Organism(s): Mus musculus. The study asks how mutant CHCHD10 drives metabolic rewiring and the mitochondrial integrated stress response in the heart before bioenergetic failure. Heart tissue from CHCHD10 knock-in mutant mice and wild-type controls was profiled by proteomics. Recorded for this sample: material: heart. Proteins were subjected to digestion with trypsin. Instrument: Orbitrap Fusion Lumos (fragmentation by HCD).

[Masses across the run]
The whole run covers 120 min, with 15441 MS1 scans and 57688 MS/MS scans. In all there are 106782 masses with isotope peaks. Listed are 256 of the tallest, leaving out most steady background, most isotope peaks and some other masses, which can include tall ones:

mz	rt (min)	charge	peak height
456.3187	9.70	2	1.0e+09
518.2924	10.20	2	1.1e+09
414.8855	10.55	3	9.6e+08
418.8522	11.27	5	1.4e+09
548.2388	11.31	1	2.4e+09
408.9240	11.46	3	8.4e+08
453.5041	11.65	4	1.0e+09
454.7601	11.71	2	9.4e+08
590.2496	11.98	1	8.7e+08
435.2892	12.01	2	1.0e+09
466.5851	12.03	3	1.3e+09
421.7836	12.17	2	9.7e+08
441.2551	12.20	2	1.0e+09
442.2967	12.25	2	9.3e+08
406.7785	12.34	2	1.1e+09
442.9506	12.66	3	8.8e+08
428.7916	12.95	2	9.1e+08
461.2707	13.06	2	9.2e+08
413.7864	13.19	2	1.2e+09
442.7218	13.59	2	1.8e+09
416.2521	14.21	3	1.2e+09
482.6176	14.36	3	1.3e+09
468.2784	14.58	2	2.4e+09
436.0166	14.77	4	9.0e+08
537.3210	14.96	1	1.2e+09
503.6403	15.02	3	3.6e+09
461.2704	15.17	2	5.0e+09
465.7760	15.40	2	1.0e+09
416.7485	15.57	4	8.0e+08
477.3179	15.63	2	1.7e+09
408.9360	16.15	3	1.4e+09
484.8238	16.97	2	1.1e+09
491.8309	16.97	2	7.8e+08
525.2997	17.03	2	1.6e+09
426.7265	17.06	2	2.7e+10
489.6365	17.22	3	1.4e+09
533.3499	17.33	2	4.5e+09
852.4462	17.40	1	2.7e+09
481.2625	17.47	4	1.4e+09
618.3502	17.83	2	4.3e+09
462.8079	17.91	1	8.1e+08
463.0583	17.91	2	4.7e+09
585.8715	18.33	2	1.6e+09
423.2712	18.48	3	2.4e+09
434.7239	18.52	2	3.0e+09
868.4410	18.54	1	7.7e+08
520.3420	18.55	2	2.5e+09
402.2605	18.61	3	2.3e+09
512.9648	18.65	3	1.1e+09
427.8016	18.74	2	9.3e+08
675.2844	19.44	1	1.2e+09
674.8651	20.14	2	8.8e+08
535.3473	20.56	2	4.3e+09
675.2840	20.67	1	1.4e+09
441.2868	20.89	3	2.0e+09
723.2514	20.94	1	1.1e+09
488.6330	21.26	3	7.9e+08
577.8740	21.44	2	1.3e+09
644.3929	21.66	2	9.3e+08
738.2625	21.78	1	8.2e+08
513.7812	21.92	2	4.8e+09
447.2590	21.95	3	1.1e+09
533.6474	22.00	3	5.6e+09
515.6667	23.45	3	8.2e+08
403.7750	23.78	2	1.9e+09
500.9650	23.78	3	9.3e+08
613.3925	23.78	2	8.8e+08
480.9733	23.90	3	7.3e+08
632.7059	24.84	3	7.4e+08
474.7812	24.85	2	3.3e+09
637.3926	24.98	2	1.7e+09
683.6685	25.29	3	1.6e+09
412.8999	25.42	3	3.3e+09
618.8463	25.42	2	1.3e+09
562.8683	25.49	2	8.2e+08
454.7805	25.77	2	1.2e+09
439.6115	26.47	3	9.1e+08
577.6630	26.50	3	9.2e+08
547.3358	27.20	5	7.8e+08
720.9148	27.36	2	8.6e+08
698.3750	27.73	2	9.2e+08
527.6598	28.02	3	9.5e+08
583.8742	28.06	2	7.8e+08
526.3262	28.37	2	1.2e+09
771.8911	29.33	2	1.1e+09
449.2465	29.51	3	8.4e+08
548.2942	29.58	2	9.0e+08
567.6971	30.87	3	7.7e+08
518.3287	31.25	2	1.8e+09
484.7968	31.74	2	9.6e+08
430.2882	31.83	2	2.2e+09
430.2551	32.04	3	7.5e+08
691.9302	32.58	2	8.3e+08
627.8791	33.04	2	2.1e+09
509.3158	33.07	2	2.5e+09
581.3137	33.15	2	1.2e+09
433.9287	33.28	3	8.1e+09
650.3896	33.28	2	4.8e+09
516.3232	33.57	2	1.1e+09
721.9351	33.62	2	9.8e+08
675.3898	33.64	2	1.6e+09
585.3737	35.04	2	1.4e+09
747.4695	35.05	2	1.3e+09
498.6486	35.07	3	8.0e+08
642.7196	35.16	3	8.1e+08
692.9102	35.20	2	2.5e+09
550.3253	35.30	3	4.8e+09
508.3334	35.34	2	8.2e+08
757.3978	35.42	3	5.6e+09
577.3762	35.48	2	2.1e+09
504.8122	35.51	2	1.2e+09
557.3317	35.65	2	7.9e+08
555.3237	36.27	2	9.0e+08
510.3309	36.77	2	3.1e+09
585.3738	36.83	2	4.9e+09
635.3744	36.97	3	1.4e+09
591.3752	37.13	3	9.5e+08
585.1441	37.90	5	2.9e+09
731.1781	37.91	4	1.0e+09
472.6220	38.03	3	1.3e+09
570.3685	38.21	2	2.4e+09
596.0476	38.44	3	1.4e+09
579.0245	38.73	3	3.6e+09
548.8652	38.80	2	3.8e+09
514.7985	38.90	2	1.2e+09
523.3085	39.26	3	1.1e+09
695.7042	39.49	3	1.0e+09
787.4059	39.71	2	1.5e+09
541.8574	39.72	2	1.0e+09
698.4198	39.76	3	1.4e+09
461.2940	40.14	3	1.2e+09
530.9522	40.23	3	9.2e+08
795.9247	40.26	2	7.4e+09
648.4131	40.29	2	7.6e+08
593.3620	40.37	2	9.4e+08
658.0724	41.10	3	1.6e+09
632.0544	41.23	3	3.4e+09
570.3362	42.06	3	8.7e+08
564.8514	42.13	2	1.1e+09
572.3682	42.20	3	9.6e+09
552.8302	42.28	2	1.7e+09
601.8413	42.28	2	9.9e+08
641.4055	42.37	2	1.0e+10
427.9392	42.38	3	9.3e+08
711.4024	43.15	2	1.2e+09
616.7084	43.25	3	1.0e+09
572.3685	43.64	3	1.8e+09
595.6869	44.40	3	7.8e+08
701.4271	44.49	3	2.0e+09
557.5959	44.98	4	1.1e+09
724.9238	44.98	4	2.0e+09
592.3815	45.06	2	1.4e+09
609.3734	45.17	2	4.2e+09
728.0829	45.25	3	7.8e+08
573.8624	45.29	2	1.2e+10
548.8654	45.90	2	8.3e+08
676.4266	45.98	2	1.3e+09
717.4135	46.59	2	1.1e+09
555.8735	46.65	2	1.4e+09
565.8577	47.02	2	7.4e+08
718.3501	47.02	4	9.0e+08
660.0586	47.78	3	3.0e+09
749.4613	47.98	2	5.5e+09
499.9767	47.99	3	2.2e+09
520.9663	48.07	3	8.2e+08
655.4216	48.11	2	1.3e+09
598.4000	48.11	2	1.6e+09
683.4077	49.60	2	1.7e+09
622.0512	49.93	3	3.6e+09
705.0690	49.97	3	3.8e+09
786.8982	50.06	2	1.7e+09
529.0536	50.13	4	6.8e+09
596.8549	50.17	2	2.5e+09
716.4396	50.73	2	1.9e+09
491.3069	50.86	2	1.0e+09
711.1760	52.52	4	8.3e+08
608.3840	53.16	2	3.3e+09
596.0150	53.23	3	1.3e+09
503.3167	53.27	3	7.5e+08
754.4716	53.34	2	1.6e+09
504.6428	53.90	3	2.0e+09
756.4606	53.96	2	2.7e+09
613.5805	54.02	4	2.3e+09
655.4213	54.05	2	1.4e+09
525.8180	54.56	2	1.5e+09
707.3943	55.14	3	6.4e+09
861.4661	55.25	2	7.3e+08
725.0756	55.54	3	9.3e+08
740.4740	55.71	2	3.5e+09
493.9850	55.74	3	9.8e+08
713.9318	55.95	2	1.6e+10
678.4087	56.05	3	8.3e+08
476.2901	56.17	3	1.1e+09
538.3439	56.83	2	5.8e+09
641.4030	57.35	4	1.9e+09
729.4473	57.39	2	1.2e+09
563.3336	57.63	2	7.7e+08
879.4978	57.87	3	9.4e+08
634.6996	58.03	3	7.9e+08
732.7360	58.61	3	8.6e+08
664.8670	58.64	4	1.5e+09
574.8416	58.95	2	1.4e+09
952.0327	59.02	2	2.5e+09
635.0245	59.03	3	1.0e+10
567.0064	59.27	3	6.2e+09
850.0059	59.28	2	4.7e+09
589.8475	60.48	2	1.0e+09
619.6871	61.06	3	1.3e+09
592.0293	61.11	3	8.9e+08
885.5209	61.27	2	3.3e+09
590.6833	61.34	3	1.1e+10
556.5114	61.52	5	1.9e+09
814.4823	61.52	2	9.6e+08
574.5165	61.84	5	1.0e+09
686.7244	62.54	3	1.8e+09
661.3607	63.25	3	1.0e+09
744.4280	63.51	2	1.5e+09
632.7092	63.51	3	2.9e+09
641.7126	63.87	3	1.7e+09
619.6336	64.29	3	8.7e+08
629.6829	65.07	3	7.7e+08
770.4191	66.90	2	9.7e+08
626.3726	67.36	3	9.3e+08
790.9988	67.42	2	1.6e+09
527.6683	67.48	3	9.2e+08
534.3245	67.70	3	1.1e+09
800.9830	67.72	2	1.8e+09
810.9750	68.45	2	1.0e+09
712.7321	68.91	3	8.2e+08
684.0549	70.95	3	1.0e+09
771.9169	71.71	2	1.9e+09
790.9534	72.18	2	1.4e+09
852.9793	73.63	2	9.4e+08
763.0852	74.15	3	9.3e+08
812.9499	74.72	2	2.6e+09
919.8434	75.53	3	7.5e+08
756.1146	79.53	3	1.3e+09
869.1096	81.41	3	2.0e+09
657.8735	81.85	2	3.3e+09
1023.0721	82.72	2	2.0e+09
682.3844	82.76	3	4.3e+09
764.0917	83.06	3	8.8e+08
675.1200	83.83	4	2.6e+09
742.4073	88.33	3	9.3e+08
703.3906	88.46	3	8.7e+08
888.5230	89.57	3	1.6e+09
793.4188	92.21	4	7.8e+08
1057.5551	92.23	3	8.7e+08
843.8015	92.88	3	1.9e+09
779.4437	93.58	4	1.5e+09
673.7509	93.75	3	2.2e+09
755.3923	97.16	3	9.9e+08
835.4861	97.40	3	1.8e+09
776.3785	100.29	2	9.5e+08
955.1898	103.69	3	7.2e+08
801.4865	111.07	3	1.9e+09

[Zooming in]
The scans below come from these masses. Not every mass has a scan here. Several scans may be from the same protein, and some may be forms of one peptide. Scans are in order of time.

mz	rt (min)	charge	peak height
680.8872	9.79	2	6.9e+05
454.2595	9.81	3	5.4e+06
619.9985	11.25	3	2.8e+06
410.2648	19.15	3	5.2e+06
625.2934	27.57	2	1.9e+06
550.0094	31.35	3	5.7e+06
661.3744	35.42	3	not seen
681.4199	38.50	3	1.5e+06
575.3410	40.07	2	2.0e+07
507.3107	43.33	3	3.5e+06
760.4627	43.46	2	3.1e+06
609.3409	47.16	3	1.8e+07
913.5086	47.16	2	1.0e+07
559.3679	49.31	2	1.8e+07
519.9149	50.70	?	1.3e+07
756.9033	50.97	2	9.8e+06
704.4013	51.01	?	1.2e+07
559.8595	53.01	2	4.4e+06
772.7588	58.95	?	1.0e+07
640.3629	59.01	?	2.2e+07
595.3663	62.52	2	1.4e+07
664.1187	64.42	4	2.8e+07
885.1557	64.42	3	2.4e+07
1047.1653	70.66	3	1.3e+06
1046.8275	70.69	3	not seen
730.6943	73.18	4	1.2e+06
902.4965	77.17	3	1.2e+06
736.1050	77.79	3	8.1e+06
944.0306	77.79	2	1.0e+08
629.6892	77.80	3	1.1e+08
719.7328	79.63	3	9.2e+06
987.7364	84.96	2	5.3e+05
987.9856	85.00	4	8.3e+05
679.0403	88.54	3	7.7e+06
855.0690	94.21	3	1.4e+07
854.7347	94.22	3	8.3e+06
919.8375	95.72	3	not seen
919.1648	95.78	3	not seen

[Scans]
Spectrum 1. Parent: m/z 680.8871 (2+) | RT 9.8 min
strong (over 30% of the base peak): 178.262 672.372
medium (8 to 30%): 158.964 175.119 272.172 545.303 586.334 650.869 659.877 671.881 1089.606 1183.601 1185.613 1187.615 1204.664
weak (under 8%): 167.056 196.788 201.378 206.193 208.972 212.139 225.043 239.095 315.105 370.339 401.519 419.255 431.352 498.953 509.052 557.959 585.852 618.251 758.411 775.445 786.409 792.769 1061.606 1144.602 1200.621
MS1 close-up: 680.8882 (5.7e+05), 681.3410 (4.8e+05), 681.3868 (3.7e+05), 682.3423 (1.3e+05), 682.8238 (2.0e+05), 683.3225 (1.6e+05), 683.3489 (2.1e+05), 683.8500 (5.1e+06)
Fragment assignments: 175.12 [y1+], 272.17 [y2+], 419.26 [b1+], 545.30 [b7++], 586.33 [y5+], 671.88 [precursor-H2O++], 672.37 [precursor-NH3++], 758.41 [b4-NH3+], 775.45 [b4+], 786.41 [y7+], 1061.61 [a7+], 1089.61 [b7+]
Match: (tmtpro)-NRAEVSQPR (highly likely, 95%)
Protein: Ubiquitin-like modifier-activating enzyme 1 (Uba1, Q02053)

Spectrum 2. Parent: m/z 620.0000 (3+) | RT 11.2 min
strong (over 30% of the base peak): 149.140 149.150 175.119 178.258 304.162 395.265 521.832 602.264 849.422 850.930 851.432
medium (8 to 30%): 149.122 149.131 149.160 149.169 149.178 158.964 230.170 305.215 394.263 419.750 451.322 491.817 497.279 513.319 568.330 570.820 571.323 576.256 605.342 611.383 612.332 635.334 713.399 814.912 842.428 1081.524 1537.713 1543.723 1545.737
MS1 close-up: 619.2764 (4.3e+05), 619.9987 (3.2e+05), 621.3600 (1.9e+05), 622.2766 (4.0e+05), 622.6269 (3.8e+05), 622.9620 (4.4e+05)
Fragment assignments: 175.12 [y1+], 304.16 [y2+], 305.22 [tag ion], 612.33 [y7++], 635.33 [b3+], 713.40 [b7++]
Match: (tmtpro)-SQDK(tmtpro)TQEEER (highly likely, 90%)
Protein: Intersectin-2 (Itsn2, Q9Z0R6)

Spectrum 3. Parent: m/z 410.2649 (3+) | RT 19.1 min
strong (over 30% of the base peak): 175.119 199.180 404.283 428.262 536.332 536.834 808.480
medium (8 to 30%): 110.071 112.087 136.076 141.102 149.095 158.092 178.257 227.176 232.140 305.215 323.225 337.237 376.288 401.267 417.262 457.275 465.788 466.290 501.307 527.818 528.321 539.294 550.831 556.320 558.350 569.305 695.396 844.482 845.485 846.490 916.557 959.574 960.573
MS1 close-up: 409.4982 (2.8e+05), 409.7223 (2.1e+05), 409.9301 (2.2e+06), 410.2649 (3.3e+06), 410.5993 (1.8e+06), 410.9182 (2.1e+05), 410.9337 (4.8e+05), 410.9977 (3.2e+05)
Fragment assignments: 112.09 [R-NH3 immonium], 158.09 [y1-NH3+], 175.12 [y1+], 232.14 [y2+], 305.22 [tag ion], 337.24 [b3++], 376.29 [a1+], 401.27 [b4++], 404.28 [b1+], 428.26 [y4+], 539.29 [y5-NH3+], 556.32 [y5+], 695.40 [y6-NH3+], 808.48 [y7-NH3+]
Match: (tmtpro)-VIRQPVGR (almost certain, 99%)
Protein: Amine oxidase [flavin-containing] A (Maoa, Q64133)

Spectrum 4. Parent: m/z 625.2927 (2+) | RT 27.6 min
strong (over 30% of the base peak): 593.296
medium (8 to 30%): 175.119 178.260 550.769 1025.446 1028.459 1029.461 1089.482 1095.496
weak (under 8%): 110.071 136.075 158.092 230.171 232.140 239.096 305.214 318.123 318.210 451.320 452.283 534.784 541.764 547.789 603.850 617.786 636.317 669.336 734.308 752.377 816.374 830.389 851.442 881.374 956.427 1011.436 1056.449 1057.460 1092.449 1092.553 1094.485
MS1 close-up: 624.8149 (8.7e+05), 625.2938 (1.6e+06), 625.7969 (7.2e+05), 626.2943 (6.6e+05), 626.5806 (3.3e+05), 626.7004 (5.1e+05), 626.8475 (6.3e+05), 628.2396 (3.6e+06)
Fragment assignments: 158.09 [y1-NH3+], 175.12 [y1+], 305.21 [tag ion], 318.12 [y2-NH3+], 452.28 [b1+], 593.30 [precursor-CH4SO++], 669.34 [b3+], 734.31 [y6-CH4SO+], 752.38 [b4-CH4SO+], 816.37 [b4+], 851.44 [b5-CH4SO+], 1057.46 [b6-H2O+]
Match: (tmtpro)-FGC(cam)M(ox)VC(cam)R (highly likely, 90%)
Protein: Prostamide/prostaglandin F synthase (Prxl2b, Q9DB60)

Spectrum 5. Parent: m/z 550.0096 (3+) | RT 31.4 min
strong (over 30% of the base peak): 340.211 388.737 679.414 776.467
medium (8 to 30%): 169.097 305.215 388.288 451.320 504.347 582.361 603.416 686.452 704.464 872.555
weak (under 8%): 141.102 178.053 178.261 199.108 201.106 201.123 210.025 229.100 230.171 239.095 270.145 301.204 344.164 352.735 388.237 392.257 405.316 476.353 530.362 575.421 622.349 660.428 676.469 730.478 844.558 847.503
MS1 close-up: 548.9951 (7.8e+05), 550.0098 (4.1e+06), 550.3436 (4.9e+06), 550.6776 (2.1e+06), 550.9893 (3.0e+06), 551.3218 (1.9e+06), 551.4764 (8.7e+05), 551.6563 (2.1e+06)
Fragment assignments: 141.10 [int(PA-CO)], 169.10 [int(PA)], 199.11 [int(TP)], 201.11 [int(PM-CO)], 201.12 [int(VT)], 229.10 [int(PM)], 270.15 [int(TPA)], 305.22 [tag ion], 340.21 [y3++], 352.74 [b4++], 388.74 [y4++], 392.26 [b5-H2O++], 405.32 [a1+], 451.32 [y1+], 476.35 [a2+], 504.35 [b2+], 575.42 [a3+], 582.36 [y2+], 603.42 [b3+], 676.47 [a4+], 679.41 [y3+], 686.45 [b4-H2O+], 704.46 [b4+], 776.47 [y4+], 844.56 [a6+], 847.50 [y5+], 872.56 [b6+]
Match: K(tmtpro)AVTPAPPMK(tmtpro) (highly likely, 90%); else (tmtpro)-KAVTPAPPMK(tmtpro) (less likely, 5%)
Protein: NADH dehydrogenase [ubiquinone] 1 alpha subcomplex subunit 7 (Ndufa7, Q9Z1P6)

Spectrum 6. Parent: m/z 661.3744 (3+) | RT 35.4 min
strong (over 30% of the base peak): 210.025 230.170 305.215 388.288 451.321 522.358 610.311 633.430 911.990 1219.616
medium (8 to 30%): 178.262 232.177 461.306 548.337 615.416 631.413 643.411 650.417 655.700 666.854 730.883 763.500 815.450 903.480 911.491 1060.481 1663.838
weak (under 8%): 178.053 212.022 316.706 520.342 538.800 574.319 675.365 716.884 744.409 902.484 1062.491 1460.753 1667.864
Fragment assignments: 305.22 [tag ion], 451.32 [y1+], 522.36 [y2+], 610.31 [b8++], 650.42 [y3+], 655.70 [precursor-NH3+++], 666.85 [b9++], 730.88 [b10++], 744.41 [b3-NH3+], 763.50 [y4+], 815.45 [b4-NH3+], 902.48 [b5-NH3+], 1219.62 [b8+], 1460.75 [b10+]
Match: (tmtpro)-RNWASGQDLQAK(tmtpro) (highly likely, 85%)
Protein: NADH dehydrogenase [ubiquinone] 1 alpha subcomplex subunit 7 (Ndufa7, Q9Z1P6)

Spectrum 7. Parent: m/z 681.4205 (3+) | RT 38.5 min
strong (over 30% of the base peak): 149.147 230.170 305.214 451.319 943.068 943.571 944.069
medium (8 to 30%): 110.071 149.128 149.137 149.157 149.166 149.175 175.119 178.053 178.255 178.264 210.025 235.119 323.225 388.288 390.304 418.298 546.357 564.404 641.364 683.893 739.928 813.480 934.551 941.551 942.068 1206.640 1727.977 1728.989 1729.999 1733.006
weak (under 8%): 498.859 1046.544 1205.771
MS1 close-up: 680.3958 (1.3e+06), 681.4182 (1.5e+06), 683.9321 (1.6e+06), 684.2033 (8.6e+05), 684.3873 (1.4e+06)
Fragment assignments: 305.21 [tag ion], 390.30 [a1+], 418.30 [b1+], 451.32 [y1+], 498.86 [y3++], 546.36 [b2+], 564.40 [y2+], 739.93 [b7++], 1046.54 [b6+]
Match: (tmtpro)-LQQENEK(tmtpro)LK(tmtpro) (almost certain, 99%)
Protein: Leucine zipper transcription factor-like protein 1 (Lztfl1, Q9JHQ5)

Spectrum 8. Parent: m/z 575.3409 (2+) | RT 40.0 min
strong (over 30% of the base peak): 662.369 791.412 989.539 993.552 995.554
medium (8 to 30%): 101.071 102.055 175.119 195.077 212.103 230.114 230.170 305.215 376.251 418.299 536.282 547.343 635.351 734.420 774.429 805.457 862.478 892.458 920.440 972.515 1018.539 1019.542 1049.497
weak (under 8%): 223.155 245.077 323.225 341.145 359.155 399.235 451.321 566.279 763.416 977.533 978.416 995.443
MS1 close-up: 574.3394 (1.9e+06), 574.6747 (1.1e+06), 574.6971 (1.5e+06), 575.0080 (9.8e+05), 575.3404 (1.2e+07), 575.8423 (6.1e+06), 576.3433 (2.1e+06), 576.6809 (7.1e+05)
Fragment assignments: 175.12 [y1+], 305.22 [tag ion], 376.25 [b1+], 399.24 [y4-NH3+], 536.28 [b2+], 635.35 [b3+], 734.42 [b4+], 774.43 [y7+], 805.46 [b5+], 862.48 [b6+]
Match: (tmtpro)-AC(cam)VVAGLR (almost certain, 99%)
Protein: Prostamide/prostaglandin F synthase (Prxl2b, Q9DB60)

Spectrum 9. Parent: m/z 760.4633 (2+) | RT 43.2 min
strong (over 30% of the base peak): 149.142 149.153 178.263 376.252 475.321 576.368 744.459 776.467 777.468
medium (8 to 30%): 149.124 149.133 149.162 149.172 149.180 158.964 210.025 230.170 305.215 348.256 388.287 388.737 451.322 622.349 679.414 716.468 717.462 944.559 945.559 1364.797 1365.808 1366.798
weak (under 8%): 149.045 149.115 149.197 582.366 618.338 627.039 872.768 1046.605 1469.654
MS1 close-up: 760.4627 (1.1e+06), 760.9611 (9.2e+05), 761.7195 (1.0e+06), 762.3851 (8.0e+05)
Compared with scan 5, this peptide measures about 128.09 Da lighter. The peaks in common include that scan's y1+, y2+, y3+, y4+ and y4++. Moved by the same mass: scan 5's b2+ to 376.25 (b1+ here), b3+ to 475.32 (b2+ here), b4+ to 576.37 (b3+ here), b6+ to 744.46 (b5+ here).
Fragment assignments: 305.22 [tag ion], 348.26 [a1+], 376.25 [b1+], 388.74 [y4++], 451.32 [y1+], 475.32 [b2+], 576.37 [b3+], 582.37 [y2+], 679.41 [y3+], 716.47 [a5+], 744.46 [b5+], 776.47 [y4+], 944.56 [y6+]
Match: (tmtpro)-AVTPAPPMK(tmtpro) (almost certain, 99%)
Protein: NADH dehydrogenase [ubiquinone] 1 alpha subcomplex subunit 7 (Ndufa7, Q9Z1P6)

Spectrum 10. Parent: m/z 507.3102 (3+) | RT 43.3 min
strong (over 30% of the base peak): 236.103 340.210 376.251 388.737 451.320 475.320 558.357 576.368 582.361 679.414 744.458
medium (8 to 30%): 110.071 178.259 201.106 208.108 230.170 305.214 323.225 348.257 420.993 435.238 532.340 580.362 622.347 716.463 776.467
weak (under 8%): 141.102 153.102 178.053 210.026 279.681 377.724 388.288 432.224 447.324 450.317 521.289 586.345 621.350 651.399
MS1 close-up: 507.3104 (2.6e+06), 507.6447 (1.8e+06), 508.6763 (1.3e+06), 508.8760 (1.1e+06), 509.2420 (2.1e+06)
Same neutral mass as scan 9, at another charge and at about the same time. Recurring here: scan 9's b2+, b3+, b5+, y1+, y2+, y3+, y4+ and y4++.
Fragment assignments: 305.21 [tag ion], 340.21 [y3++], 348.26 [a1+], 376.25 [b1+], 388.74 [y4++], 447.32 [a2+], 451.32 [y1+], 475.32 [b2+], 558.36 [b3-H2O+], 576.37 [b3+], 582.36 [y2+], 679.41 [y3+], 716.46 [a5+], 744.46 [b5+], 776.47 [y4+]
Match: (tmtpro)-AVTPAPPMK(tmtpro) (almost certain, 99%)
Protein: NADH dehydrogenase [ubiquinone] 1 alpha subcomplex subunit 7 (Ndufa7, Q9Z1P6)

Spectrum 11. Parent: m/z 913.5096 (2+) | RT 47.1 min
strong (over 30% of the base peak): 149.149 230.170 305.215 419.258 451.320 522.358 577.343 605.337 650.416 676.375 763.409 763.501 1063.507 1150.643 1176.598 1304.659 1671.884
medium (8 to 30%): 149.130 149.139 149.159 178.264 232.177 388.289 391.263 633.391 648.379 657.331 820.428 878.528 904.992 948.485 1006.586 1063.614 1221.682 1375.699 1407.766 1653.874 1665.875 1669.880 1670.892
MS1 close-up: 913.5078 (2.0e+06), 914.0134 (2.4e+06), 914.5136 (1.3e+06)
Against scan 6, this peptide measures about 156.10 Da lighter. Shared peaks include that scan's y1+, y2+, y3+ and y4+. Shifted by that mass: scan 6's b8+ to 1063.51 (b7+ here), b10+ to 1304.66 (b9+ here).
Fragment assignments: 305.22 [tag ion], 391.26 [a1+], 419.26 [b1+], 451.32 [y1+], 522.36 [y2+], 577.34 [a2+], 605.34 [b2+], 633.39 [y3-NH3+], 648.38 [a3+], 650.42 [y3+], 676.38 [b3+], 763.41 [b4+], 763.50 [y4+], 820.43 [b5+], 878.53 [y5+], 904.99 [precursor-NH3++], 948.49 [b6+], 1006.59 [y6+], 1063.51 [b7+], 1063.61 [y7+], 1150.64 [y8+], 1176.60 [b8+], 1221.68 [y9+], 1304.66 [b9+], 1375.70 [b10+], 1407.77 [y10+]
Match: (tmtpro)-NWASGQDLQAK(tmtpro) (almost certain, 99%)
Protein: NADH dehydrogenase [ubiquinone] 1 alpha subcomplex subunit 7 (Ndufa7, Q9Z1P6)

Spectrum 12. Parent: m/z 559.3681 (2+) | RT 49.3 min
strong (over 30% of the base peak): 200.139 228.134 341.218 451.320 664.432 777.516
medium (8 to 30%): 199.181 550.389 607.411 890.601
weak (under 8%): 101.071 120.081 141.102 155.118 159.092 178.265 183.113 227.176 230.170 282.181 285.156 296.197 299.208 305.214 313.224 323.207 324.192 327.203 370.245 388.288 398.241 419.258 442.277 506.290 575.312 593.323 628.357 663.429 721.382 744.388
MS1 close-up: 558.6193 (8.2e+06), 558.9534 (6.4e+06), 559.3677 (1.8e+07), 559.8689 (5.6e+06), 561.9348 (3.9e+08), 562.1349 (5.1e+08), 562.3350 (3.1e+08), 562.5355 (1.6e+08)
Fragment assignments: 199.18 [int(II-CO)], 200.14 [a2+], 227.18 [int(II)], 228.13 [b2+], 305.21 [tag ion], 313.22 [a3+], 323.21 [b3-H2O+], 324.19 [b3-NH3+], 327.20 [int(LGGV)], 341.22 [b3+], 451.32 [y1+], 550.39 [y2+], 607.41 [y3+], 664.43 [y4+], 777.52 [y5+], 890.60 [y6+]
Match: NIILGGVK(tmtpro) (almost certain, 99%)
Protein: Ubiquitin-like modifier-activating enzyme 1 (Uba1, Q02053) (or a close relative)

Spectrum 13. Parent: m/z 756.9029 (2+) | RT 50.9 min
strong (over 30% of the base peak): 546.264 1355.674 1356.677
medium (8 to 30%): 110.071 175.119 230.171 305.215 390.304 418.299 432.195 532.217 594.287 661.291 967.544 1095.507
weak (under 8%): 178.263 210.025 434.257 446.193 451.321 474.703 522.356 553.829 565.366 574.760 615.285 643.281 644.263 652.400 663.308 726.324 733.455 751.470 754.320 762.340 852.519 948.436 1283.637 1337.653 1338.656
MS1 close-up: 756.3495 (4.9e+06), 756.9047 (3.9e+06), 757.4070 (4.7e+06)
Fragment assignments: 175.12 [y1+], 305.22 [tag ion], 390.30 [a1+], 418.30 [b1+], 546.26 [y5+], 565.37 [b2+], 643.28 [y6-H2O+], 644.26 [y6-NH3+], 652.40 [b3+], 661.29 [y6+], 733.46 [b4-H2O+], 751.47 [b4+], 762.34 [y7+], 852.52 [b5+], 948.44 [y9+], 967.54 [b6+], 1095.51 [y10+]
Match: (tmtpro)-IFSVTN(deam)GGQER (almost certain, 99%)
Protein: Amine oxidase [flavin-containing] A (Maoa, Q64133)

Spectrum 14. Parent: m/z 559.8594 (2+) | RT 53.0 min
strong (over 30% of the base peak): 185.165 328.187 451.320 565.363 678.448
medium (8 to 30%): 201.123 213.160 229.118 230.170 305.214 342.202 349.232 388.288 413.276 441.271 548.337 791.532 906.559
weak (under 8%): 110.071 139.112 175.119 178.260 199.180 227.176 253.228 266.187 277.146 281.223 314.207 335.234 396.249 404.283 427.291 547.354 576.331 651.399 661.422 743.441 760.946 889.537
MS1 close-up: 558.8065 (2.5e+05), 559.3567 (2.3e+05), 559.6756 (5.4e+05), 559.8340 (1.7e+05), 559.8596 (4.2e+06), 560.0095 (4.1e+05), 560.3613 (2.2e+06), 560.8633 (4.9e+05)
Fragment assignments: 185.17 [a2+], 199.18 [int(LI-CO)], 201.12 [int(LD-CO)], 213.16 [b2+], 227.18 [int(LI)], 229.12 [int(LD)], 305.21 [tag ion], 328.19 [b3+], 342.20 [int(LDL)], 413.28 [a4+], 441.27 [b4+], 451.32 [y1+], 547.35 [y2-H2O+], 548.34 [y2-NH3+], 565.36 [y2+], 661.42 [y3-NH3+], 678.45 [y3+], 791.53 [y4+], 889.54 [y5-NH3+], 906.56 [y5+]
Match: VLDLINK(tmtpro) (highly likely, 90%); else VIDIINK(tmtpro) (less likely, 5%)
Protein: Histidine-rich glycoprotein (Hrg, Q9ESB3) (or a close relative)

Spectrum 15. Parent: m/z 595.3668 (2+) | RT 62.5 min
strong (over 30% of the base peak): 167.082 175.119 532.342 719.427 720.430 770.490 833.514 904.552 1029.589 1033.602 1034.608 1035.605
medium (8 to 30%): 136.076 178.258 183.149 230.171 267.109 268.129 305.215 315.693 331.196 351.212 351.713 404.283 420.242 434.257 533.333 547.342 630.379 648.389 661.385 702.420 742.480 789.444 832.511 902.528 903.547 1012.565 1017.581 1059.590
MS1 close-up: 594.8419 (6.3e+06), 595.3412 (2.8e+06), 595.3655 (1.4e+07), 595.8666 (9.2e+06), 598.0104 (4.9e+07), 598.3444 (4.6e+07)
Fragment assignments: 175.12 [y1+], 305.22 [tag ion], 420.24 [b1+], 661.39 [b3+], 770.49 [y6+], 789.44 [b4+], 902.53 [b5+]
Match: (tmtpro)-DLQQLLR (almost certain, 99%)
Protein: Ankyrin 2, brain (Ank2, S4R2Q9)

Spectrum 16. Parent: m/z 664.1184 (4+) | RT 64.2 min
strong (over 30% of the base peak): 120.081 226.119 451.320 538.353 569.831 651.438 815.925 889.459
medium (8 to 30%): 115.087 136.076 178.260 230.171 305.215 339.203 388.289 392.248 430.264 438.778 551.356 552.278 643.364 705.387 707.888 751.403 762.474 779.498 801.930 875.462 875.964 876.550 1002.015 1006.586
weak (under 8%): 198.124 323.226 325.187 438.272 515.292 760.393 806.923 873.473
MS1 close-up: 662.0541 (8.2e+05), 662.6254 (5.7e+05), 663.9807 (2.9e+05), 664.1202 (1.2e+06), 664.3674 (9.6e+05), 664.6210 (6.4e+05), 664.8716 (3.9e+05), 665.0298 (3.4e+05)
Fragment assignments: 120.08 [F immonium], 198.12 [int(PQ-CO)], 226.12 [int(PQ)], 305.22 [tag ion], 339.20 [int(PQI)], 392.25 [b1+], 430.26 [y5-NH3++], 438.78 [y5++], 451.32 [y1+], 538.35 [y2+], 552.28 [b2+], 569.83 [b5++], 643.36 [b6++], 651.44 [y3+], 707.89 [b7++], 751.40 [b8++], 762.47 [y4-NH3+], 779.50 [y4+], 806.92 [b9-H2O++], 815.93 [b9++], 876.55 [y5+], 889.46 [b10++], 1002.02 [b12++], 1006.59 [y6-NH3+]
Match: (tmtpro)-SC(cam)PGK(tmtpro)FESEFPQISK(tmtpro) (almost certain, 99%)
Protein: Histidine-rich glycoprotein (Hrg, Q9ESB3)

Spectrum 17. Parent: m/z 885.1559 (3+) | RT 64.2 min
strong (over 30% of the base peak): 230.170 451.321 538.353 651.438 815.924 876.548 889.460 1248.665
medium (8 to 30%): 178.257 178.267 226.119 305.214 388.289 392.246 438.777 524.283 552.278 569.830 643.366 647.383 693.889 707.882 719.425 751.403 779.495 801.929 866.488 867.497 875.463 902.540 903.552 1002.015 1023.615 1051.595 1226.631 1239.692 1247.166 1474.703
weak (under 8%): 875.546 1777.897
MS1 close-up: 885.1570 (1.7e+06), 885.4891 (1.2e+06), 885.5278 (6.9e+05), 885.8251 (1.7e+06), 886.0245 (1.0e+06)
Same neutral mass as scan 16, in a different charge state and at about the same time. Recurring here: scan 16's b10++, b12++, y1+, y2+, y3+, y4+, y5+ and y5++.
Fragment assignments: 226.12 [int(PQ)], 305.21 [tag ion], 392.25 [b1+], 438.78 [y5++], 451.32 [y1+], 524.28 [a2+], 538.35 [y2+], 552.28 [b2+], 569.83 [b5++], 643.37 [b6++], 651.44 [y3+], 707.88 [b7++], 751.40 [b8++], 779.50 [y4+], 815.92 [b9++], 876.55 [y5+], 889.46 [b10++], 1002.02 [b12++], 1023.62 [y6+], 1051.60 [y13++], 1239.69 [y8+], 1777.90 [b10+]
Match: (tmtpro)-SC(cam)PGK(tmtpro)FESEFPQISK(tmtpro) (almost certain, 99%)
Protein: Histidine-rich glycoprotein (Hrg, Q9ESB3)

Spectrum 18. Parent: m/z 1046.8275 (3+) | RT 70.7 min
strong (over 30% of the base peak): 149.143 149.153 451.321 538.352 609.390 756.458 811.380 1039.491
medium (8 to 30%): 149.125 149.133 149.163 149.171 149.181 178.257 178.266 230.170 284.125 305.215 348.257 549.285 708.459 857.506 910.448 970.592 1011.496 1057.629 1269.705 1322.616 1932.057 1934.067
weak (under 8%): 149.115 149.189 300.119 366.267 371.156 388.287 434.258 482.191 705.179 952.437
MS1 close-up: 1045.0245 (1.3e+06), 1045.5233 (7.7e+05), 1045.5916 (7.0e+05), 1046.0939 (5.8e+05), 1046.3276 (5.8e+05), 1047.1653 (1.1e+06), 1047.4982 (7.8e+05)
Fragment assignments: 284.13 [int(PAD)], 300.12 [int(PDS)], 305.22 [tag ion], 371.16 [int(PADS)], 434.26 [b1+], 451.32 [y1+], 538.35 [y2+], 549.29 [b2+], 609.39 [y3+], 756.46 [y4+], 811.38 [b4+], 857.51 [y5+], 910.45 [b5+], 970.59 [y6+], 1011.50 [a6+], 1039.49 [b6+], 1057.63 [y7+], 1269.71 [y9+], 1322.62 [b9+]
Match: (tmtpro)-EDFDVEPADSEGNC(cam)PDSLTFASK(tmtpro) (almost certain, 99%)
Protein: Complement C1s-1 subcomponent (C1s1, Q8CG14)

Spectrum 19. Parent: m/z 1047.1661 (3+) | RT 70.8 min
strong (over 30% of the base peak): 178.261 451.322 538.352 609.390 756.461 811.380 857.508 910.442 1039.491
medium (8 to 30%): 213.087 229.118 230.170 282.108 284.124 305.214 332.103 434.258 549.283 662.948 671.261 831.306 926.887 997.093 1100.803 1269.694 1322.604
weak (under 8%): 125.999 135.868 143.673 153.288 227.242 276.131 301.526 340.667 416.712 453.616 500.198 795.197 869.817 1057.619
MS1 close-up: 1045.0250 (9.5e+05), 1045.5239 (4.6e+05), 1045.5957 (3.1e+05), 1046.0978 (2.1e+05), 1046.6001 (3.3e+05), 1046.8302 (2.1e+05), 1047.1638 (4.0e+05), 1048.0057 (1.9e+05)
Fragment assignments: 213.09 [int(PD)], 229.12 [int(VE)], 284.12 [int(PAD)], 305.21 [tag ion], 332.10 [int(GNC(cam))], 434.26 [b1+], 451.32 [y1+], 500.20 [int(PADSE)], 538.35 [y2+], 549.28 [b2+], 609.39 [y3+], 756.46 [y4+], 811.38 [b4+], 857.51 [y5+], 910.44 [b5+], 1039.49 [b6+], 1057.62 [y7+], 1269.69 [y9+], 1322.60 [b9+]
Match: (tmtpro)-EDFDVEPADSEGNC(cam)PDSLTFASK(tmtpro) selected as M+1 (almost certain, 98%)
Protein: Complement C1s-1 subcomponent (C1s1, Q8CG14)

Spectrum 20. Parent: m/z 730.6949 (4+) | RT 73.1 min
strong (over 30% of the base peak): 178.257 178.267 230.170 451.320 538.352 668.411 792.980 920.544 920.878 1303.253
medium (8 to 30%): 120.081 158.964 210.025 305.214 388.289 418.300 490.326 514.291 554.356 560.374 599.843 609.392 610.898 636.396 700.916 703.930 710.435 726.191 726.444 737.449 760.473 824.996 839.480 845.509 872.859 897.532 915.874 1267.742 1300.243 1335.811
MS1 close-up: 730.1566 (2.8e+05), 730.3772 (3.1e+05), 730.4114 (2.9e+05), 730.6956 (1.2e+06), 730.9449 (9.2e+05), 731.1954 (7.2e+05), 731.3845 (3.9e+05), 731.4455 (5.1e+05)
Fragment assignments: 305.21 [tag ion], 418.30 [b1+], 451.32 [y1+], 490.33 [b3++], 538.35 [y2+], 554.36 [b4++], 609.39 [y3+], 610.90 [b5++], 636.40 [y6++], 668.41 [b6++], 700.92 [y7++], 703.93 [b7++], 710.44 [y4+], 726.19 [precursor-H2O++++], 726.44 [precursor-NH3++++], 737.45 [b11+++], 760.47 [b8++], 792.98 [y9++], 825.00 [b9++], 839.48 [y5+], 1335.81 [b6+]
Match: (tmtpro)-LK(tmtpro)EQLDALEK(tmtpro)ETASK(tmtpro) (almost certain, 99%)
Protein: Intersectin-2 (Itsn2, Q9Z0R6)

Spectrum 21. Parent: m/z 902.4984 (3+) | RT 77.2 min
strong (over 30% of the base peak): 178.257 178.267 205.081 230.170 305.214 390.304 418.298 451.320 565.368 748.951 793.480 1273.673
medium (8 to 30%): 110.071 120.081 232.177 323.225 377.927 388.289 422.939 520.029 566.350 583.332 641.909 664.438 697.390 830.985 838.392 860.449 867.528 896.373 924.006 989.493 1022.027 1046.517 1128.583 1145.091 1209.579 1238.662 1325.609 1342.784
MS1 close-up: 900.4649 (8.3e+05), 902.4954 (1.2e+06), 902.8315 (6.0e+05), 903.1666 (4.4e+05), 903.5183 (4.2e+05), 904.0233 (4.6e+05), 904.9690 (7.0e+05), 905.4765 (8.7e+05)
Fragment assignments: 120.08 [F immonium], 305.21 [tag ion], 390.30 [a1+], 418.30 [b1+], 451.32 [y1+], 565.37 [b2+], 566.35 [y2+], 641.91 [b6++], 664.44 [b3+], 697.39 [y3+], 748.95 [b8++], 793.48 [b4+], 860.45 [y4+], 989.49 [y5+], 1046.52 [y6+], 1209.58 [y7+]
Match: (tmtpro)-IFVEGK(tmtpro)VDYGEYMDK(tmtpro) (almost certain, 99%)
Protein: Single-stranded DNA-binding protein (Ssbp1, Q8R2K3)

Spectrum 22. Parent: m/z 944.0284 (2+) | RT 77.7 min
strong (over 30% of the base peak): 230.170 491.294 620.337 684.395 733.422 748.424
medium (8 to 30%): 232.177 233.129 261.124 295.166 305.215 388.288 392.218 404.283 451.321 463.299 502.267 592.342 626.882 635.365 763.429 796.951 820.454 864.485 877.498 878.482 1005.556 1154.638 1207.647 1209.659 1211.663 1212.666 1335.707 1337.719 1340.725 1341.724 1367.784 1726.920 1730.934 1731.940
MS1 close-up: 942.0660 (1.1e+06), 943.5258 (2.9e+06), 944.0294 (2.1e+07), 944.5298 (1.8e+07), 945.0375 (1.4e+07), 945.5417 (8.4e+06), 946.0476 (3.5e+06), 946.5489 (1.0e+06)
Fragment assignments: 233.13 [int(PY-CO)], 261.12 [int(PY)], 295.17 [y2+], 305.22 [tag ion], 392.22 [y3+], 463.30 [a1+], 491.29 [b1+], 502.27 [y4-H2O+], 592.34 [a2+], 620.34 [b2+], 626.88 [b5++], 635.37 [int(SK(tmtpro)D)], 684.40 [b6++], 733.42 [b3+], 748.42 [b7++], 763.43 [int(SK(tmtpro)DQ)], 796.95 [b8++], 820.45 [b4+], 878.48 [b9++], 1154.64 [y7+], 1367.78 [b6+]
Match: (tmtpro)-WELSK(tmtpro)DQPYL (almost certain, 99%)
Protein: NADH dehydrogenase [ubiquinone] 1 alpha subcomplex subunit 7 (Ndufa7, Q9Z1P6)

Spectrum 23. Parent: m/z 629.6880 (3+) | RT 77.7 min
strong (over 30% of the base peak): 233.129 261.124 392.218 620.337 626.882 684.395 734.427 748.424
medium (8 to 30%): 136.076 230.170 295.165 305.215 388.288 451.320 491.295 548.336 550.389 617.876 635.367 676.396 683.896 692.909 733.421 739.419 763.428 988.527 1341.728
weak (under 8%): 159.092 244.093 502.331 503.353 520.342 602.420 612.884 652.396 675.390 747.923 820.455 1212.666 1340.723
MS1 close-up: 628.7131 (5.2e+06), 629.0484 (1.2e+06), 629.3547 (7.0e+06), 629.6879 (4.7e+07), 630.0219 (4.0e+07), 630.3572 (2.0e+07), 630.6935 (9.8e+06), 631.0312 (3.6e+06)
The same neutral mass as scan 22, in a different charge state and at about the same time. The peaks in common include that scan's b2+, b3+, b4+, b5++, b6++, b7++, y2+ and y3+.
Fragment assignments: 136.08 [Y immonium], 159.09 [W immonium], 233.13 [int(PY-CO)], 244.09 [int(DQ)], 261.12 [int(PY)], 295.17 [y2+], 305.22 [tag ion], 392.22 [y3+], 491.30 [b1+], 502.33 [int(SK(tmtpro)-H2O)], 520.34 [int(SK(tmtpro))], 548.34 [int(K(tmtpro)D)], 617.88 [b5-H2O++], 620.34 [b2+], 626.88 [b5++], 635.37 [int(SK(tmtpro)D)], 675.39 [b6-H2O++], 676.40 [int(K(tmtpro)DQ)], 684.40 [b6++], 733.42 [b3+], 739.42 [b7-H2O++], 748.42 [b7++], 763.43 [int(SK(tmtpro)DQ)], 820.46 [b4+]
Match: (tmtpro)-WELSK(tmtpro)DQPYL (almost certain, 99%)
Protein: NADH dehydrogenase [ubiquinone] 1 alpha subcomplex subunit 7 (Ndufa7, Q9Z1P6)

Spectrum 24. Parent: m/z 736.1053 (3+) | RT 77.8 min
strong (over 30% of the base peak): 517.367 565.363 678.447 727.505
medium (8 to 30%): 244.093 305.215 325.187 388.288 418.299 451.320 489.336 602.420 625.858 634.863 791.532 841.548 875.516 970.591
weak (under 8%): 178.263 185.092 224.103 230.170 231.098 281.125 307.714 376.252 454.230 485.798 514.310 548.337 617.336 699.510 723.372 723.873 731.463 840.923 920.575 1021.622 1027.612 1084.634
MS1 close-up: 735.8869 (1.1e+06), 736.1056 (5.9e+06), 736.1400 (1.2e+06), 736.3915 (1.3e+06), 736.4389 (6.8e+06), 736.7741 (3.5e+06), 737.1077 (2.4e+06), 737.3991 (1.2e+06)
Fragment assignments: 231.10 [int(TE)], 244.09 [int(NE)], 305.22 [tag ion], 325.19 [int(PIN)], 418.30 [b1+], 451.32 [y1+], 454.23 [int(PINE)], 517.37 [b2+], 548.34 [y2-NH3+], 565.36 [y2+], 678.45 [y3+], 699.51 [a4+], 727.51 [b4+], 791.53 [y4+], 841.55 [b5+], 920.58 [y5+], 970.59 [b6+], 1021.62 [y6+], 1027.61 [b7+], 1084.63 [b8+]
Match: (tmtpro)-LVPINEGGTTELLNK(tmtpro) (almost certain, 99%)
Protein: Leucine zipper transcription factor-like protein 1 (Lztfl1, Q9JHQ5)

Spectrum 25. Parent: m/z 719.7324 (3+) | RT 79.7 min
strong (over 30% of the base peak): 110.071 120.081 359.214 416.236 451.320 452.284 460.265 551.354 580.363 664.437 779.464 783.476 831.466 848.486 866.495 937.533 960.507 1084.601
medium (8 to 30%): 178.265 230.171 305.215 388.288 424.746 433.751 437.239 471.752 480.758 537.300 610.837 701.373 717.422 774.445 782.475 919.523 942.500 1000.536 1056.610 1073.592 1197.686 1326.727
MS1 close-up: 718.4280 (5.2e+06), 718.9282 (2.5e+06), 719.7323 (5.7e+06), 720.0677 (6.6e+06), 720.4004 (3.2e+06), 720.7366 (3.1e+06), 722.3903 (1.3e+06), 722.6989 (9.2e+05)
Fragment assignments: 110.07 [H immonium], 120.08 [F immonium], 305.22 [tag ion], 359.21 [y3++], 416.24 [y5++], 451.32 [y1+], 452.28 [b1+], 471.75 [y6-H2O++], 480.76 [y6++], 537.30 [y7++], 551.35 [b2+], 580.36 [y2+], 610.84 [y8++], 664.44 [b3+], 717.42 [y3+], 774.45 [y4+], 779.46 [b4+], 831.47 [y5+], 848.49 [b5-H2O+], 866.50 [b5+], 919.52 [b6-H2O+], 937.53 [b6+], 942.50 [y6-H2O+], 960.51 [y6+], 1056.61 [a7+], 1073.59 [y7+], 1084.60 [b7+], 1197.69 [b8+], 1326.73 [b9+]
Match: (tmtpro)-FVLDSAFLEGGHEK(tmtpro) (almost certain, 99%)
Protein: Prolyl-tRNA synthetase associated domain-containing protein 1 (Prorsd1, Q9D820)

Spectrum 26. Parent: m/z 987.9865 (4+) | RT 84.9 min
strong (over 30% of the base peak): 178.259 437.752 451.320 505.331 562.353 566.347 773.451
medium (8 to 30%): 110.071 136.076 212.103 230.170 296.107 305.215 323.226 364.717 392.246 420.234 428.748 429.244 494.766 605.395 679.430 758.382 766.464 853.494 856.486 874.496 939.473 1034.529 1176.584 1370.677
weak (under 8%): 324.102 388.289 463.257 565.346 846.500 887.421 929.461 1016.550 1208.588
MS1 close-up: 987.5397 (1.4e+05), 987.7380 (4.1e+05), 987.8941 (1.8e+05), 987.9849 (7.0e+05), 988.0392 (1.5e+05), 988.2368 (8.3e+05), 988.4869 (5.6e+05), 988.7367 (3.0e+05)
Fragment assignments: 110.07 [H immonium], 136.08 [Y immonium], 212.10 [int(PN)], 296.11 [int(YC(cam)-CO)], 305.22 [tag ion], 324.10 [int(YC(cam))], 392.25 [b1+], 451.32 [y1+], 505.33 [b2+], 562.35 [b3+], 566.35 [y2+], 679.43 [y3+], 766.46 [y4+], 773.45 [b5+], 846.50 [a6+], 853.49 [y5+], 856.49 [b6-H2O+], 874.50 [b6+], 929.46 [y13++], 1016.55 [y6+], 1034.53 [b7+], 1176.58 [y7+], 1208.59 [b9+], 1370.68 [y21++]
Match: (tmtpro)-SLGPNTC(cam)SSN(deam)GSSLYFIHGPNLYC(cam)YSSIDK(tmtpro) selected as M+1 (more likely than not, 75%); else (tmtpro)-SLGPNTC(cam)SSNGSSLYFIHGPNLYC(cam)YSSIDK(tmtpro) selected as M+2 (less likely, 10%)
Protein: Hemopexin (Hpx, Q91X72)

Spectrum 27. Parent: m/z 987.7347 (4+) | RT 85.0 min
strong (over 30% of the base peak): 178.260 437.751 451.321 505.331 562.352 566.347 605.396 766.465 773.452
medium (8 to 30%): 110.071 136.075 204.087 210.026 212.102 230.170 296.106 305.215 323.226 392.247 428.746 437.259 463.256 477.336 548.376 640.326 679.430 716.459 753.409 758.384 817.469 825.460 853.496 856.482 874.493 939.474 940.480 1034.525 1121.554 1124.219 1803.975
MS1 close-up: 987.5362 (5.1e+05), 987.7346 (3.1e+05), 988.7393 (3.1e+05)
Fragment assignments: 110.07 [H immonium], 136.08 [Y immonium], 212.10 [int(PN)], 305.22 [tag ion], 392.25 [b1+], 451.32 [y1+], 477.34 [a2+], 505.33 [b2+], 562.35 [b3+], 566.35 [y2+], 679.43 [y3+], 766.47 [y4+], 773.45 [b5+], 853.50 [y5+], 856.48 [b6-H2O+], 874.49 [b6+], 1034.53 [b7+], 1121.55 [b8+]
Match: (tmtpro)-SLGPNTC(cam)SSN(deam)GSSLYFIHGPNLYC(cam)YSSIDK(tmtpro) (more likely than not, 65%); else (tmtpro)-SLGPNTC(cam)SSNGSSLYFIHGPN(deam)LYC(cam)YSSIDK(tmtpro) (less likely, 15%); else (tmtpro)-SLGPNTC(cam)SSNGSSLYFIHGPNLYC(cam)YSSIDK(tmtpro) selected as M+1 (less likely, 5%)
Protein: Hemopexin (Hpx, Q91X72)

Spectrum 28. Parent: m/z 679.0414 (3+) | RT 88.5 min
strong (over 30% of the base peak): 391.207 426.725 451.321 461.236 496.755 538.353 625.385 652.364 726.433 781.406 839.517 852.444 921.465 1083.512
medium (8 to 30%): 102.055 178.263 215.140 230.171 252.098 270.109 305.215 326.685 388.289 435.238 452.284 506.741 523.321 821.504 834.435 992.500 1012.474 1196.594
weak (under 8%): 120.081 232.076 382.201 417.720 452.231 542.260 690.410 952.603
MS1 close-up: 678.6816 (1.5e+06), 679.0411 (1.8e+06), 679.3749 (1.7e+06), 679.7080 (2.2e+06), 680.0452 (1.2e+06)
Fragment assignments: 102.06 [E immonium], 120.08 [F immonium], 215.14 [int(LT)], 232.08 [int(AC(cam))], 305.22 [tag ion], 451.32 [y1+], 452.28 [b1+], 523.32 [b2+], 538.35 [y2+], 625.39 [y3+], 652.36 [b3+], 726.43 [y4+], 781.41 [b4+], 821.50 [y5-H2O+], 834.44 [b5-H2O+], 839.52 [y5+], 852.44 [b5+], 952.60 [y6+], 1012.47 [b6+], 1083.51 [b7+], 1196.59 [b8+]
Match: (tmtpro)-FAEEAC(cam)ALLTSSK(tmtpro) (almost certain, 99%)
Protein: von Willebrand factor (Vwf, Q8CIZ8)

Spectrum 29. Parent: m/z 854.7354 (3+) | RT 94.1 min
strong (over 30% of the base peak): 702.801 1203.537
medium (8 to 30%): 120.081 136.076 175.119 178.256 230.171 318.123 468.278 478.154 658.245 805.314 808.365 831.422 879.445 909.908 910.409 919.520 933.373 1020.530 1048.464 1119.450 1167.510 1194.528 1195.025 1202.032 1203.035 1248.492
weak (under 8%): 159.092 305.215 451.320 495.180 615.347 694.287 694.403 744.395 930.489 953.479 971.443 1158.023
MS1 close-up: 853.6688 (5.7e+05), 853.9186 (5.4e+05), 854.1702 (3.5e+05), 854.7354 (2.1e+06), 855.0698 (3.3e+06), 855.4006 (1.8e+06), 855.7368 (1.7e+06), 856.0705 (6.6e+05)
Fragment assignments: 120.08 [F immonium], 136.08 [Y immonium], 159.09 [W immonium], 175.12 [y1+], 305.22 [tag ion], 318.12 [y2-NH3+], 468.28 [b1+], 478.15 [y3-NH3+], 495.18 [y3+], 615.35 [b2+], 658.25 [y4+], 694.29 [y9-NH3++], 702.80 [y9++], 744.40 [b3+], 805.31 [y5+], 831.42 [b4+], 879.45 [b11++], 909.91 [y13++], 910.41 [y13++ isotope], 930.49 [b5+], 933.37 [y6+], 1119.45 [y7+], 1248.49 [y8+]
Match: (tmtpro)-YFESVLDREWQFYC(cam)C(cam)R (almost certain, 99%)
Protein: Dermatopontin (Dpt, Q9QZZ6)

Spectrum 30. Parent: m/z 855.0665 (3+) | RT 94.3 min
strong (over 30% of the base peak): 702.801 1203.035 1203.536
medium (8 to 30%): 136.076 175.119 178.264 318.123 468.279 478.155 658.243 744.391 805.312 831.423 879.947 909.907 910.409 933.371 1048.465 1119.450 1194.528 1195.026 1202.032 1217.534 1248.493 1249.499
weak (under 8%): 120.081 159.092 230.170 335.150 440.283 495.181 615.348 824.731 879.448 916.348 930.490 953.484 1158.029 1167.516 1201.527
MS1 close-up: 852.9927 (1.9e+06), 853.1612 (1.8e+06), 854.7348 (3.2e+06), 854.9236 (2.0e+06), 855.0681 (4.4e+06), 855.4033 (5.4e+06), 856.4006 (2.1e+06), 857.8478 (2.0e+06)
Fragment assignments: 120.08 [F immonium], 136.08 [Y immonium], 159.09 [W immonium], 175.12 [y1+], 318.12 [y2-NH3+], 335.15 [y2+], 440.28 [a1+], 468.28 [b1+], 478.16 [y3-NH3+], 495.18 [y3+], 615.35 [b2+], 658.24 [y4+], 702.80 [y9++], 744.39 [b3+], 805.31 [y5+], 831.42 [b4+], 879.45 [b11++], 879.95 [b11++ isotope], 909.91 [y13++], 910.41 [y13++ isotope], 916.35 [y6-NH3+], 930.49 [b5+], 933.37 [y6+], 1119.45 [y7+], 1248.49 [y8+], 1249.50 [y8+ isotope]
Match: (tmtpro)-YFESVLDREWQFYC(cam)C(cam)R selected as M+1 (highly likely, 90%)
Protein: Dermatopontin (Dpt, Q9QZZ6)

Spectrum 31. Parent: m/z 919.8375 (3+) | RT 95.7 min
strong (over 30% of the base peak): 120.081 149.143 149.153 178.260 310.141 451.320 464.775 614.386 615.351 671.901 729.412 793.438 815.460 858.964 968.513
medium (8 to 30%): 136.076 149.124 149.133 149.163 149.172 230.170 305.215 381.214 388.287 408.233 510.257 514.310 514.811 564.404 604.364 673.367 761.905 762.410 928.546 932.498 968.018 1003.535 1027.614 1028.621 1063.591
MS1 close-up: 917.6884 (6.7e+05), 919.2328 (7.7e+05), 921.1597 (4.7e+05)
Fragment assignments: 136.08 [Y immonium], 305.22 [tag ion], 451.32 [y1+], 564.40 [y2+], 604.36 [b3+], 815.46 [b5+], 928.55 [b6+], 1027.61 [b7+], 1028.62 [b7+ isotope], 1063.59 [y7+]
Match: (tmtpro)-VEAPNLVYMVTGNPASDEIK(tmtpro) selected as M+2 (highly likely, 90%)
Protein: von Willebrand factor (Vwf, Q8CIZ8)

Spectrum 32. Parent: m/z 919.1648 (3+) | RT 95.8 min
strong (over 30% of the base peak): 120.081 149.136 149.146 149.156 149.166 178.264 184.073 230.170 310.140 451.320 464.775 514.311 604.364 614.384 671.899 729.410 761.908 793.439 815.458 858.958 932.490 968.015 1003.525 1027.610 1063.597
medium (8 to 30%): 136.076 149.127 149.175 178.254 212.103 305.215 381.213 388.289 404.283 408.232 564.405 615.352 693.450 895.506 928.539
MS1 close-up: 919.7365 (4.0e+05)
Fragment assignments: 136.08 [Y immonium], 305.22 [tag ion], 404.28 [b1+], 451.32 [y1+], 564.41 [y2+], 604.36 [b3+], 693.45 [y3+], 815.46 [b5+], 895.51 [y5+], 928.54 [b6+], 1027.61 [b7+], 1063.60 [y7+]
Match: (tmtpro)-VEAPNLVYMVTGNPASDEIK(tmtpro) (almost certain, 99%)
Protein: von Willebrand factor (Vwf, Q8CIZ8)

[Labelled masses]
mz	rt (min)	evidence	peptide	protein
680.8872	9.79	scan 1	(tmtpro)-NRAEVSQPR	Uba1
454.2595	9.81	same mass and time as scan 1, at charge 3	(tmtpro)-NRAEVSQPR	Uba1
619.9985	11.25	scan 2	(tmtpro)-SQDK(tmtpro)TQEEER	Itsn2
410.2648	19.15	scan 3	(tmtpro)-VIRQPVGR	Maoa
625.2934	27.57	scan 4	(tmtpro)-FGC(cam)M(ox)VC(cam)R	Prxl2b
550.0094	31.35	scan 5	K(tmtpro)AVTPAPPMK(tmtpro) (site uncertain)	Ndufa7
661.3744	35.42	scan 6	(tmtpro)-RNWASGQDLQAK(tmtpro)	Ndufa7
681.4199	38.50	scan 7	(tmtpro)-LQQENEK(tmtpro)LK(tmtpro)	Lztfl1
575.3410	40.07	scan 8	(tmtpro)-AC(cam)VVAGLR	Prxl2b
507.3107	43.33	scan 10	(tmtpro)-AVTPAPPMK(tmtpro)	Ndufa7
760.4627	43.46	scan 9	(tmtpro)-AVTPAPPMK(tmtpro)	Ndufa7
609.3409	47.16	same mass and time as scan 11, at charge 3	(tmtpro)-NWASGQDLQAK(tmtpro)	Ndufa7
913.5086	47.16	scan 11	(tmtpro)-NWASGQDLQAK(tmtpro)	Ndufa7
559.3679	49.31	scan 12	NIILGGVK(tmtpro)	Uba1 (or a close relative)
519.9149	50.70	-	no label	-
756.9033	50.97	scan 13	(tmtpro)-IFSVTN(deam)GGQER	Maoa
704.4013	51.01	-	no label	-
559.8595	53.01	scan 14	VLDLINK(tmtpro)	Hrg (or a close relative)
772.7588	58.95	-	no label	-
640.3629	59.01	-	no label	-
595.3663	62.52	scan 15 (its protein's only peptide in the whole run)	(tmtpro)-DLQQLLR	Ank2 (rests on one peptide)
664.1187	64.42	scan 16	(tmtpro)-SC(cam)PGK(tmtpro)FESEFPQISK(tmtpro)	Hrg
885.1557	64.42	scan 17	(tmtpro)-SC(cam)PGK(tmtpro)FESEFPQISK(tmtpro)	Hrg
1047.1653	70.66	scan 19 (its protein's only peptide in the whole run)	(tmtpro)-EDFDVEPADSEGNC(cam)PDSLTFASK(tmtpro) selected as M+1	C1s1 (rests on one peptide)
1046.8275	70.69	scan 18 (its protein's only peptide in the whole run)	(tmtpro)-EDFDVEPADSEGNC(cam)PDSLTFASK(tmtpro)	C1s1 (rests on one peptide)
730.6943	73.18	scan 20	(tmtpro)-LK(tmtpro)EQLDALEK(tmtpro)ETASK(tmtpro)	Itsn2
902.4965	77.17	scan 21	(tmtpro)-IFVEGK(tmtpro)VDYGEYMDK(tmtpro)	Ssbp1
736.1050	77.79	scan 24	(tmtpro)-LVPINEGGTTELLNK(tmtpro)	Lztfl1
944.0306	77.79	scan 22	(tmtpro)-WELSK(tmtpro)DQPYL	Ndufa7
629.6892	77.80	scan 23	(tmtpro)-WELSK(tmtpro)DQPYL	Ndufa7
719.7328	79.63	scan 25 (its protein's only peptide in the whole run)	(tmtpro)-FVLDSAFLEGGHEK(tmtpro)	Prorsd1 (rests on one peptide)
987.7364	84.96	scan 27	(tmtpro)-SLGPNTC(cam)SSN(deam)GSSLYFIHGPNLYC(cam)YSSIDK(tmtpro) (uncertain)	Hpx
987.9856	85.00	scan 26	(tmtpro)-SLGPNTC(cam)SSN(deam)GSSLYFIHGPNLYC(cam)YSSIDK(tmtpro) selected as M+1 (uncertain)	Hpx
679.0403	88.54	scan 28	(tmtpro)-FAEEAC(cam)ALLTSSK(tmtpro)	Vwf
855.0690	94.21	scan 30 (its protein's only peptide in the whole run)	(tmtpro)-YFESVLDREWQFYC(cam)C(cam)R selected as M+1	Dpt (rests on one peptide)
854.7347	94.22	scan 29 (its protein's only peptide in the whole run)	(tmtpro)-YFESVLDREWQFYC(cam)C(cam)R	Dpt (rests on one peptide)
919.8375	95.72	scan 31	(tmtpro)-VEAPNLVYMVTGNPASDEIK(tmtpro) selected as M+2	Vwf
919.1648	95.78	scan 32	(tmtpro)-VEAPNLVYMVTGNPASDEIK(tmtpro)	Vwf

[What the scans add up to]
- Scans 1 and 12: 2 peptides of Ubiquitin-like modifier-activating enzyme 1 (Uba1, Q02053). These scans cover residues 90-97 and 126-134 of its 1058 residues. 1 of the peptides could also come from a close relative.
- Scans 2 and 20: 2 peptides of Intersectin-2 (Itsn2, Q9Z0R6). These scans cover residues 596-610 and 698-707 of its 1659 residues.
- Scans 3 and 13: 2 peptides of Amine oxidase [flavin-containing] A (Maoa, Q64133). These scans cover residues 207-217 and 422-429 of its 526 residues.
- Scans 4 and 8: 2 peptides of Prostamide/prostaglandin F synthase (Prxl2b, Q9DB60). These scans cover residues 33-40 and 42-48 of its 201 residues.
- Scans 5, 6, 9, 10, 11, 22 and 23: 5 peptides of NADH dehydrogenase [ubiquinone] 1 alpha subcomplex subunit 7 (Ndufa7, Q9Z1P6). These scans cover residues 12-23, 93-102 and 104-113 of its 113 residues.
- Scans 7 and 24: 2 peptides of Leucine zipper transcription factor-like protein 1 (Lztfl1, Q9JHQ5). These scans cover residues 138-152 and 157-165 of its 299 residues.
- Scans 14, 16 and 17: 2 peptides of Histidine-rich glycoprotein (Hrg, Q9ESB3). These scans cover residues 34-40 and 503-517 of its 525 residues. 1 of the peptides could also come from a close relative.
- Scans 28, 31 and 32: 2 peptides of von Willebrand factor (Vwf, Q8CIZ8). These scans cover residues 579-591 and 1598-1617 of its 2813 residues.